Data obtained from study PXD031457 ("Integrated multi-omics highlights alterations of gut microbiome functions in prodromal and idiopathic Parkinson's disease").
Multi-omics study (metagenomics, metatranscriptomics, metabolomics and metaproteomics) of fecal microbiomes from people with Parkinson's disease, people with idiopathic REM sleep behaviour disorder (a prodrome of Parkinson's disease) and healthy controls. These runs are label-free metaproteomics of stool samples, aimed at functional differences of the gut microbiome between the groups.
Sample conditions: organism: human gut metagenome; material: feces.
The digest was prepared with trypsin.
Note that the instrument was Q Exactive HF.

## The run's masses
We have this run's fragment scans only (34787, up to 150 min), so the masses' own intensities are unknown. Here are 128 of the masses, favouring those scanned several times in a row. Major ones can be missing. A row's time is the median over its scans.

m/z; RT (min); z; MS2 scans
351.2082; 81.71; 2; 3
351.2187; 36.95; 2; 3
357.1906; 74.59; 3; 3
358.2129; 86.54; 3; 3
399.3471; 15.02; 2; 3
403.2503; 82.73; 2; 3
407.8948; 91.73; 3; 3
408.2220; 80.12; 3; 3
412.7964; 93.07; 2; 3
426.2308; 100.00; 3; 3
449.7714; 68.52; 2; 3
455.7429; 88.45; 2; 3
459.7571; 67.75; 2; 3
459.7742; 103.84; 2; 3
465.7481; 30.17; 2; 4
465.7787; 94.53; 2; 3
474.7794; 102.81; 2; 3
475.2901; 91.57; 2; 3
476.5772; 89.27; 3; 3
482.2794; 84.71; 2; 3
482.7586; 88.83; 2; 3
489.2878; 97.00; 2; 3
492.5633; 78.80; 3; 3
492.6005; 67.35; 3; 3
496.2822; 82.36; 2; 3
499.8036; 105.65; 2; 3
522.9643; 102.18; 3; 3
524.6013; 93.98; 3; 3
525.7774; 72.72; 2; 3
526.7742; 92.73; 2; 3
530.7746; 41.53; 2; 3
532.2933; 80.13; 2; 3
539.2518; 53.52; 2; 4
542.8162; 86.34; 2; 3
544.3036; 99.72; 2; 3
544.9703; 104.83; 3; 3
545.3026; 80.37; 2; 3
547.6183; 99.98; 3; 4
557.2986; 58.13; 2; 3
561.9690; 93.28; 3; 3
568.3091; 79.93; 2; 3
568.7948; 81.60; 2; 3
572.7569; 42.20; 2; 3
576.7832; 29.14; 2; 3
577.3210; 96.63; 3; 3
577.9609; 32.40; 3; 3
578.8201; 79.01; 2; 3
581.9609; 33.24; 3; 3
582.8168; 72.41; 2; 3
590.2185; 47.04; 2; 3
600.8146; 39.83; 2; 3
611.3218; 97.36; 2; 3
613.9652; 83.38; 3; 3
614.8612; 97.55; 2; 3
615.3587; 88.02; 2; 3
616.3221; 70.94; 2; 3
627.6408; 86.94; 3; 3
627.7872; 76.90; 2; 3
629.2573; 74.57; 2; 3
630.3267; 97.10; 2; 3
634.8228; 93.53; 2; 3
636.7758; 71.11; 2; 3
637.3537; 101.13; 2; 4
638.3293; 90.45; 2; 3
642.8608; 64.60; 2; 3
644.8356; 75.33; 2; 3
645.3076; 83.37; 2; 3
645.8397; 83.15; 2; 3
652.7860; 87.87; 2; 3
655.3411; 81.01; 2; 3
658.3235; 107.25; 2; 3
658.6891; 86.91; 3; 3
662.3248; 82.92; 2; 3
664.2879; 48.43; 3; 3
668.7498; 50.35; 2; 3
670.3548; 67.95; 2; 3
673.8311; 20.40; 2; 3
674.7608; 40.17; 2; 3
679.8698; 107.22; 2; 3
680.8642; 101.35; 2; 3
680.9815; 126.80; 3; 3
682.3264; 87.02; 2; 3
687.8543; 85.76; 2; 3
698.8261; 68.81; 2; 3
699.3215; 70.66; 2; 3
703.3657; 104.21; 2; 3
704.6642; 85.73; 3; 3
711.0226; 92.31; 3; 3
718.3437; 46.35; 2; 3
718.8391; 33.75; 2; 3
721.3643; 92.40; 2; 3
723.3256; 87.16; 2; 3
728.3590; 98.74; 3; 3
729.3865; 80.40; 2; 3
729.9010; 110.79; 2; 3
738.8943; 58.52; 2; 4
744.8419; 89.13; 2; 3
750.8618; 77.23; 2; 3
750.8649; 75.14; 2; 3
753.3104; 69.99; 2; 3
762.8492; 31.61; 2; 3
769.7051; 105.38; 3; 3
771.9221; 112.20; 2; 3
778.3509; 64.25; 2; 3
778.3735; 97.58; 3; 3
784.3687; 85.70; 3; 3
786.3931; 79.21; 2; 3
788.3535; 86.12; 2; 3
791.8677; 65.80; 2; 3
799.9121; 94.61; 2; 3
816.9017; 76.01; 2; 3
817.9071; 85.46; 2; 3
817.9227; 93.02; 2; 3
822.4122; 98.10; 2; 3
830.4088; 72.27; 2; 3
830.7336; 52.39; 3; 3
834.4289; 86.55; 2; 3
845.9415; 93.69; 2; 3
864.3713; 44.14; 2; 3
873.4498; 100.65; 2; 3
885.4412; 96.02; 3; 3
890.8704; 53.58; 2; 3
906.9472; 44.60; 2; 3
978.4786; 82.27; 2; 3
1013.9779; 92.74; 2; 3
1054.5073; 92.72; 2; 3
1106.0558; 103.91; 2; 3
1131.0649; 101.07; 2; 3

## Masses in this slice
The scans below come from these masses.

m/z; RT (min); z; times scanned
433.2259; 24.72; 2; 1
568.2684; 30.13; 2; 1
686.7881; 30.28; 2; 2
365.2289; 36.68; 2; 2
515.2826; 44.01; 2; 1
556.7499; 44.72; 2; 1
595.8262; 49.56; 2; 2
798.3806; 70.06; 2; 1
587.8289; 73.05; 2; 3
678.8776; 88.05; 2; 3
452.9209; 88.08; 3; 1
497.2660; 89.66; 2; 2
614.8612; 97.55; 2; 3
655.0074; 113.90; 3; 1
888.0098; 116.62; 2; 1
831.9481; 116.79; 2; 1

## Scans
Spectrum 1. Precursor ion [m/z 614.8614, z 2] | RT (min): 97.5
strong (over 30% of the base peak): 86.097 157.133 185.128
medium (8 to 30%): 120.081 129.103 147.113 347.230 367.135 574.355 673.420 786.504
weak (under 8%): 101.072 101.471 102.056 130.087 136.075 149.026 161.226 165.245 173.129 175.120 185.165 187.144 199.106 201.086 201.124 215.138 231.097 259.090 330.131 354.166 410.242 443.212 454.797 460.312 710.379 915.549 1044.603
Top hit: IAEELVNLTVK
Assignment confidence: 99%
Other contenders: none
Fragment ions: 86.10 [immonium L/I]; 102.06 [immonium E]; 129.10 [y1-H2O]; 130.09 [y1-NH3]; 147.11 [y1]; 157.13 [a2]; 173.13 [int(TV-CO)]; 185.13 [b2]; 187.14 [int(LT-CO)]; 201.09 [int(AE)]; 201.12 [int(TV)]; 215.14 [int(LT)]; 231.10 [int(EE-CO)]; 259.09 [int(EE)]; 330.13 [int(AEE)]; 347.23 [y3]; 443.21 [b4]; 460.31 [y4]; 574.36 [y5]; 673.42 [y6]; 786.50 [y7]; 915.55 [y8]; 1044.60 [y9]

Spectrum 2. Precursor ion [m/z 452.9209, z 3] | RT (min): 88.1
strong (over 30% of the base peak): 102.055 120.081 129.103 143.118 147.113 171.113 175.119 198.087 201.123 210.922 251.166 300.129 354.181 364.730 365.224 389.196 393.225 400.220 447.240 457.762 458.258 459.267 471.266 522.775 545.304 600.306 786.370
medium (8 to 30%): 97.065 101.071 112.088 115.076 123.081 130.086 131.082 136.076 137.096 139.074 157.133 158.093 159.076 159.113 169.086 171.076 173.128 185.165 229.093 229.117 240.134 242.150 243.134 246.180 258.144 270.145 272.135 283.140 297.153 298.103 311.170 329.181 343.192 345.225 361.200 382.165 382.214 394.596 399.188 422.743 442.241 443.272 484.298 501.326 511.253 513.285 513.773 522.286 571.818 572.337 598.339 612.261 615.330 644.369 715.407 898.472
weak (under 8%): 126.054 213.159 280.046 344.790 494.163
Top hit: SAVAAIEAVGGNAVK
Assignment confidence: 99%
Other contenders: none
Fragment ions: 102.06 [immonium E]; 129.10 [y1-H2O]; 130.09 [y1-NH3]; 131.08 [a2]; 147.11 [y1]; 159.08 [b2]; 159.11 [y3++]; 229.09 [int(GGN)]; 240.13 [b3-H2O]; 242.15 [int(AVA)]; 246.18 [y2]; 258.14 [b3]; 300.13 [int(GGNA)]; 311.17 [b4-H2O]; 329.18 [b4]; 382.21 [b5-H2O]; 400.22 [b5]; 447.24 [precursor-NH3+++]; 545.30 [y6]; 644.37 [y7]; 715.41 [y8]

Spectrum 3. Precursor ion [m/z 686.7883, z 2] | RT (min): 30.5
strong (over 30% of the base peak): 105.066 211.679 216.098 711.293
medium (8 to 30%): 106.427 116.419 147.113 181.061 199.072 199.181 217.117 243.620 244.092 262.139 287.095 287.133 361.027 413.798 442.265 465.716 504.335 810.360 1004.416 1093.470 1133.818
Top hit: SQAEM[Oxidation]VGDNYDK
Assignment confidence: 99%
Other contenders: none
Fragment ions: 147.11 [y1]; 199.07 [b2-NH3]; 216.10 [b2]; 262.14 [y2]; 287.10 [int(GDN)]; 287.13 [b3]; 711.29 [y6]; 810.36 [y7]; 1093.47 [y10-CH4SO]

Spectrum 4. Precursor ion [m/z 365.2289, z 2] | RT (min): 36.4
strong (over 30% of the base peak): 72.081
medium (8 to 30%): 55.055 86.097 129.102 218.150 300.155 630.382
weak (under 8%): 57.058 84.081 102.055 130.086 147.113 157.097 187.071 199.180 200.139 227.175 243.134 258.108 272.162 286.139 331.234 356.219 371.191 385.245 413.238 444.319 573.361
Top hit: VGELIAK
Assignment confidence: 98%
Other contenders: none
Fragment ions: 72.08 [immonium V]; 84.08 [immonium K-NH3]; 86.10 [immonium L/I]; 102.06 [immonium E]; 129.10 [a2]; 130.09 [y1-NH3]; 147.11 [y1]; 157.10 [b2]; 187.07 [int(GE)]; 199.18 [int(LI-CO)]; 200.14 [y2-H2O]; 218.15 [y2]; 227.18 [int(LI)]; 243.13 [int(EL)]; 286.14 [b3]; 300.16 [int(GEL)]; 331.23 [y3]; 356.22 [int(ELI)]; 413.24 [int(GELI)]; 444.32 [y4]; 573.36 [y5]; 630.38 [y6]

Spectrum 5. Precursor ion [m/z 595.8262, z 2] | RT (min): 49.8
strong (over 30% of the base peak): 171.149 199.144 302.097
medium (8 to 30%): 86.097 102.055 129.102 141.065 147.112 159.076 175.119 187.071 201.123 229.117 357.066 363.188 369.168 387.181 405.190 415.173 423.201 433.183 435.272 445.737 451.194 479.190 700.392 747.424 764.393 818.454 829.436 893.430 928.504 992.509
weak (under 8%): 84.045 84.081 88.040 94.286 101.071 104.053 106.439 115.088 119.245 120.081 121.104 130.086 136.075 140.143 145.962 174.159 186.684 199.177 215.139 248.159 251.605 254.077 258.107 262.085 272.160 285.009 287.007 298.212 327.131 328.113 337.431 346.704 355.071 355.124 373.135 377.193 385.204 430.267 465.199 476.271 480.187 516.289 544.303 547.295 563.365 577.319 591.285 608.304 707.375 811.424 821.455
Top hit: VVVEGVNM[Oxidation]VTK
Assignment confidence: 99%
Other contenders: none
Fragment ions: 84.05 [immonium E-H2O]; 84.08 [immonium K-NH3]; 102.06 [immonium E]; 104.05 [immonium M]; 129.10 [y1-H2O]; 130.09 [y1-NH3]; 147.11 [y1]; 171.15 [a2]; 199.14 [b2]; 248.16 [y2]; 298.21 [b3]; 385.20 [int(VVEG)]; 430.27 [y4-CH4SO]; 544.30 [y5-CH4SO]; 591.29 [y5-NH3]; 608.30 [y5]; 700.39 [y7-CH4SO]; 707.38 [y6]; 764.39 [y7]; 829.44 [y8-CH4SO]; 893.43 [y8]; 928.50 [y9-CH4SO]; 992.51 [y9]

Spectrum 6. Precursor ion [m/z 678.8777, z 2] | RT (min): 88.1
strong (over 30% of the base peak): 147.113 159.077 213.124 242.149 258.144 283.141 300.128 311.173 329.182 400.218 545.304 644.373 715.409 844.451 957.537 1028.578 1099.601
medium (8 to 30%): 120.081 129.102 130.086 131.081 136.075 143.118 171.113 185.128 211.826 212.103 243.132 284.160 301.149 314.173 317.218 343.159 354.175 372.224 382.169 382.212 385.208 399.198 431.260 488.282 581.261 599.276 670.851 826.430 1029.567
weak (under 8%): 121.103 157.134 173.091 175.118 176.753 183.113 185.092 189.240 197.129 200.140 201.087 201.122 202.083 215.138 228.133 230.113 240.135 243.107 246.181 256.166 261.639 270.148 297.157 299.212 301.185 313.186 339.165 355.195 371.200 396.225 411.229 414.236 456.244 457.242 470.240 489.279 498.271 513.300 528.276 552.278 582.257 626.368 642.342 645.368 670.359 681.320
Same neutral mass as scan 2, at another charge and at about the same time. Shared peaks include scan 2's b3, b4, b5, y1, y2, y6, y7 and y8.
Top hit: SAVAAIEAVGGNAVK
Assignment confidence: 99%
Other contenders: none
Fragment ions: 129.10 [y1-H2O]; 130.09 [y1-NH3]; 131.08 [a2]; 143.12 [int(AV-CO)]; 147.11 [y1]; 157.13 [int(AI-CO)]; 159.08 [b2]; 171.11 [int(AV)]; 173.09 [int(EA-CO)]; 185.13 [int(AI)]; 201.09 [int(EA)]; 215.14 [int(IE-CO)]; 228.13 [int(AVG)]; 240.14 [b3-H2O]; 242.15 [int(AVA)]; 243.11 [int(GNA)]; 243.13 [int(IE)]; 246.18 [y2]; 256.17 [int(AAI)]; 258.14 [b3]; 299.21 [y3-H2O]; 300.13 [int(GGNA)]; 301.19 [a4]; 311.17 [b4-H2O]; 313.19 [int(AVAA)]; 314.17 [y7-NH3++]; 317.22 [y3]; 329.18 [b4]; 372.22 [a5]; 382.21 [b5-H2O]; 385.21 [int(AAIE)]; 400.22 [b5]; 414.24 [y4-NH3]; 431.26 [y4]; 488.28 [y5]; 489.28 [y5 isotope]; 513.30 [b6]; 528.28 [y6-NH3]; 545.30 [y6]; 642.34 [b7]; 644.37 [y7]; 645.37 [y7 isotope]; 670.36 [precursor-NH3++]; 715.41 [y8]; 844.45 [y9]; 957.54 [y10]; 1028.58 [y11]; 1029.57 [y11 isotope]; 1099.60 [y12]

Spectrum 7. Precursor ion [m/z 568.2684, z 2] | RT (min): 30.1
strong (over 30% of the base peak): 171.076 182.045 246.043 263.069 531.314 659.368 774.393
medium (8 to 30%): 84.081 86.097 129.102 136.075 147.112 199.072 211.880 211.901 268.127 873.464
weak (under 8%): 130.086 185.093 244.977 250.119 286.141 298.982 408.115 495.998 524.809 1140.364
Top hit: DM[Oxidation]VDGAPSTVK
Assignment confidence: 99%
Other contenders: none
Fragment ions: 84.08 [immonium K-NH3]; 129.10 [y1-H2O]; 130.09 [y1-NH3]; 147.11 [y1]; 185.09 [int(PS)]; 199.07 [b2-CH4SO]; 263.07 [b2]; 268.13 [int(PST-H2O)]; 286.14 [int(PST)]; 531.31 [y5]; 659.37 [y7]; 774.39 [y8]; 873.46 [y9]

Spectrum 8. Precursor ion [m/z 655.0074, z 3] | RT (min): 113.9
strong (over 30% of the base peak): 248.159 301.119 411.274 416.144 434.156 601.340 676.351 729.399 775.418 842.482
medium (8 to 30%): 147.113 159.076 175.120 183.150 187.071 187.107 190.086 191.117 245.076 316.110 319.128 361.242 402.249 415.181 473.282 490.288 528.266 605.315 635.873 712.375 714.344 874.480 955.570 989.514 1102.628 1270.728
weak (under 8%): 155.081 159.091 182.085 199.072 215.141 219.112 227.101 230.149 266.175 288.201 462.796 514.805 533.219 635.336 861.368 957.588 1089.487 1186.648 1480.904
Top hit: DAQTANIM[Oxidation]FLIQQANLR
Assignment confidence: 99%
Other contenders: none
Fragment ions: 159.08 [a2]; 175.12 [y1]; 187.07 [b2]; 288.20 [y2]; 402.25 [y3]; 473.28 [y4]; 601.34 [y5]; 712.38 [y6-NH3]; 714.34 [b7]; 729.40 [y6]; 842.48 [y7]; 861.37 [b8]; 955.57 [y8]; 1102.63 [y9]

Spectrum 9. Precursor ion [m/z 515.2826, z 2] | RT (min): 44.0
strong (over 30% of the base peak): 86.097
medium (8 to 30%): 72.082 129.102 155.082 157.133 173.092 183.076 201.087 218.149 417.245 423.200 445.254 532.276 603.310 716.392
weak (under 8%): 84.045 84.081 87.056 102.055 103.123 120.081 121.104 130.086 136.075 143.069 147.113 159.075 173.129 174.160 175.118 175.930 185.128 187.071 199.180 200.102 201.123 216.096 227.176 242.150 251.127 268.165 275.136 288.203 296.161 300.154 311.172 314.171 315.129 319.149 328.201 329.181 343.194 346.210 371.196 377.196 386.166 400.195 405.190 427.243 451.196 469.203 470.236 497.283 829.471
Top hit: EAILADAQAK
Assignment confidence: 99%
Other contenders: none
Fragment ions: 84.05 [immonium E-H2O]; 84.08 [immonium K-NH3]; 86.10 [immonium L/I]; 102.06 [a1]; 129.10 [y1-H2O]; 130.09 [y1-NH3]; 147.11 [y1]; 157.13 [int(AI-CO)]; 159.08 [int(AD-CO)]; 173.09 [a2]; 183.08 [b2-H2O]; 185.13 [int(AI)]; 187.07 [int(AD)]; 199.18 [int(IL-CO)]; 200.10 [int(AQ)]; 201.09 [b2]; 201.12 [y2-NH3]; 218.15 [y2]; 227.18 [int(IL)]; 296.16 [b3-H2O]; 300.15 [int(LAD)]; 314.17 [b3]; 315.13 [int(DAQ)]; 328.20 [y3-H2O]; 329.18 [y3-NH3]; 346.21 [y3]; 371.20 [int(LADA)]; 386.17 [int(ADAQ)]; 417.25 [y4]; 532.28 [y5]; 603.31 [y6]; 716.39 [y7]; 829.47 [y8]

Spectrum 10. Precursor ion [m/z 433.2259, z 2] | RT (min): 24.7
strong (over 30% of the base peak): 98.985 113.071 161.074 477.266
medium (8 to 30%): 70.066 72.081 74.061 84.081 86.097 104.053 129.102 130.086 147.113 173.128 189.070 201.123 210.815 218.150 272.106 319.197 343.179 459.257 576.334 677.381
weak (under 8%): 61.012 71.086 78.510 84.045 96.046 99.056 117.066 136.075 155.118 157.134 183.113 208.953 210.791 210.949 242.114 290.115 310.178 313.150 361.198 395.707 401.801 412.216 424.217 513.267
Top hit: GMTVGTTAK
Assignment confidence: 99%
Other contenders: none
Fragment ions: 72.08 [immonium V]; 74.06 [immonium T]; 84.08 [immonium K-NH3]; 104.05 [immonium M]; 129.10 [y1-H2O]; 130.09 [y1-NH3]; 147.11 [y1]; 161.07 [a2]; 189.07 [b2]; 201.12 [y2-NH3]; 218.15 [y2]; 272.11 [b3-H2O]; 290.12 [b3]; 319.20 [y3]; 395.71 [y8-H2O++]; 424.22 [precursor-H2O++]; 459.26 [y5-H2O]; 477.27 [y5]; 576.33 [y6]; 677.38 [y7]

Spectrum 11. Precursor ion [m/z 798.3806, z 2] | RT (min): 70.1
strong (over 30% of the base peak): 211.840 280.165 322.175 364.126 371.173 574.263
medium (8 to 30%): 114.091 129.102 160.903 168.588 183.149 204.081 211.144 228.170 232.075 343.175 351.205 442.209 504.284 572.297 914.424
Top hit: not identified

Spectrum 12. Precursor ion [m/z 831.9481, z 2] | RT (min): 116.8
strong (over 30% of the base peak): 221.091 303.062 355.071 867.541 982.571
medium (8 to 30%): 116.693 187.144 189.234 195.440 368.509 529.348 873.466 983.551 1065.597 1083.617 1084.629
Top hit: YGVLM[Oxidation]TDGPLAGLLAR
Assignment confidence: 90%
Other contenders: none
Fragment ions: 221.09 [b2]; 529.35 [y5]; 867.54 [y9]; 982.57 [y10]; 1065.60 [y11-H2O]; 1083.62 [y11]; 1084.63 [y11 isotope]

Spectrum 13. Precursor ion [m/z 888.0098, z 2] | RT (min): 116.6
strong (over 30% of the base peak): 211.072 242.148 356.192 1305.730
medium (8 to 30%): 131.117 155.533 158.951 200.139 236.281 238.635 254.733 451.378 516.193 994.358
Top hit: LQNIPLTNIVYSSLAK as its M+1 isotope
Assignment confidence: 60%
Other contenders: something unlisted, probability 40%
Fragment ions: 200.14 [y2-H2O]; 242.15 [b2]; 356.19 [b3]; 1305.73 [y12]

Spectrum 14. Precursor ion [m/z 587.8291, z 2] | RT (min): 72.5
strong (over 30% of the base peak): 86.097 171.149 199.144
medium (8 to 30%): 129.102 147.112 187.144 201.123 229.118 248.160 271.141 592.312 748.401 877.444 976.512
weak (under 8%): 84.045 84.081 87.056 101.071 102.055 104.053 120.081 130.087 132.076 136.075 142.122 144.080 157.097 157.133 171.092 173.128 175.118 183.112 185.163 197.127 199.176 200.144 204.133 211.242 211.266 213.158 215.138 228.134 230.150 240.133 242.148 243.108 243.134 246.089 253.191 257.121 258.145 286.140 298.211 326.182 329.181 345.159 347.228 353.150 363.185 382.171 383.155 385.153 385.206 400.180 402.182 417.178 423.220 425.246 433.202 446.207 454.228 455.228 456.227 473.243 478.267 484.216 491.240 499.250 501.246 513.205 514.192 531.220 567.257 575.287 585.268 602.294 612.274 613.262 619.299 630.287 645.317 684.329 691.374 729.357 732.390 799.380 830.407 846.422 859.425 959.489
Against scan 5, this peptide measures about 15.99 Da lighter. Recurring here: that scan's b2, b3, y1 and y2. Moved by the same mass: that scan's y5 to 592.31, y6 to 691.37, y7 to 748.40, y8 to 877.44, y9 to 976.51.
Top hit: VVVEGVNMVTK
Assignment confidence: 99%
Other contenders: none
Fragment ions: 84.05 [immonium E-H2O]; 84.08 [immonium K-NH3]; 87.06 [immonium N]; 102.06 [immonium E]; 104.05 [immonium M]; 129.10 [y1-H2O]; 130.09 [y1-NH3]; 147.11 [y1]; 157.10 [int(GV)]; 171.15 [a2]; 173.13 [int(VT-CO)]; 183.11 [int(VT-H2O)]; 199.14 [b2]; 200.14 [b2 isotope]; 201.12 [int(VT)]; 229.12 [int(VE)]; 230.15 [y2-H2O]; 246.09 [int(NM)]; 248.16 [y2]; 271.14 [int(GVN)]; 286.14 [int(VEG)]; 298.21 [b3]; 345.16 [int(VNM)]; 347.23 [y3]; 385.21 [int(VVEG)]; 400.18 [int(EGVN)]; 402.18 [int(GVNM)]; 446.21 [int(NMVT)]; 478.27 [y4]; 575.29 [y5-NH3]; 592.31 [y5]; 691.37 [y6]; 748.40 [y7]; 859.43 [y8-H2O]; 877.44 [y8]; 959.49 [y9-NH3]; 976.51 [y9]

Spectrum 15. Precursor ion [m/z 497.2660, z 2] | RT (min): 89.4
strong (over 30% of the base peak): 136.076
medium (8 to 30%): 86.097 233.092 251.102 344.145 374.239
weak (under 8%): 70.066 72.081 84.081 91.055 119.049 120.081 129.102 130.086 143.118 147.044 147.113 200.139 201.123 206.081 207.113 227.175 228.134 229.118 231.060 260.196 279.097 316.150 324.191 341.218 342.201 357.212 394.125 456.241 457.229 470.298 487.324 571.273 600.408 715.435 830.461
Top hit: YDDLLNLK
Assignment confidence: 99%
Other contenders: none
Fragment ions: 84.08 [immonium K-NH3]; 86.10 [immonium L/I]; 129.10 [y1-H2O]; 130.09 [y1-NH3]; 136.08 [immonium Y]; 147.11 [y1]; 200.14 [int(LN-CO)]; 201.12 [int(DL-CO)]; 227.18 [int(LL)]; 228.13 [int(LN)]; 229.12 [int(DL)]; 231.06 [int(DD)]; 251.10 [a2]; 260.20 [y2]; 279.10 [b2]; 341.22 [int(LLN)]; 342.20 [int(DLL)]; 344.15 [int(DDL)]; 357.21 [y3-NH3]; 374.24 [y3]; 394.13 [b3]; 456.24 [int(DLLN)]; 457.23 [int(DDLL)]; 470.30 [y4-NH3]; 487.32 [y4]; 600.41 [y5]; 715.44 [y6]; 830.46 [y7]

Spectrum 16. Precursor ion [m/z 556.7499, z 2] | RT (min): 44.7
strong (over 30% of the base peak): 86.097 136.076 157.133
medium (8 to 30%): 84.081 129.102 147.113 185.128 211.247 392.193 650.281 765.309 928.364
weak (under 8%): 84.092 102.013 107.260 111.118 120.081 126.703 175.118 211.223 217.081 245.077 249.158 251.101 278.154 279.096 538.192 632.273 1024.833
Top hit: AIYDEENMK
Assignment confidence: 99%
Other contenders: none
Fragment ions: 84.08 [immonium K-NH3]; 86.10 [immonium L/I]; 129.10 [y1-H2O]; 136.08 [immonium Y]; 147.11 [y1]; 157.13 [a2]; 185.13 [b2]; 217.08 [int(DE-CO)]; 245.08 [int(DE)]; 251.10 [int(YD-CO)]; 278.15 [y2]; 279.10 [int(YD)]; 392.19 [y3]; 632.27 [y5-H2O]; 650.28 [y5]; 765.31 [y6]; 928.36 [y7]

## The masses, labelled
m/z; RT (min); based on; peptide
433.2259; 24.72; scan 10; GMTVGTTAK
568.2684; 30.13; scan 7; DM[Oxidation]VDGAPSTVK
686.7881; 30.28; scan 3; SQAEM[Oxidation]VGDNYDK
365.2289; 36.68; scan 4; VGELIAK
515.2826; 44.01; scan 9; EAILADAQAK
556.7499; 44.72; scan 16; AIYDEENMK
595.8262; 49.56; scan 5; VVVEGVNM[Oxidation]VTK
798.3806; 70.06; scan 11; unknown
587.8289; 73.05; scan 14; VVVEGVNMVTK
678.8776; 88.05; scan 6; SAVAAIEAVGGNAVK
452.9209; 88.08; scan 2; SAVAAIEAVGGNAVK
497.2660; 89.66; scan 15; YDDLLNLK
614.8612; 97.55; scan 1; IAEELVNLTVK
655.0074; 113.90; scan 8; DAQTANIM[Oxidation]FLIQQANLR
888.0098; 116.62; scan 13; LQNIPLTNIVYSSLAK as its M+1 isotope (uncertain)
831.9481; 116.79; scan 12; YGVLM[Oxidation]TDGPLAGLLAR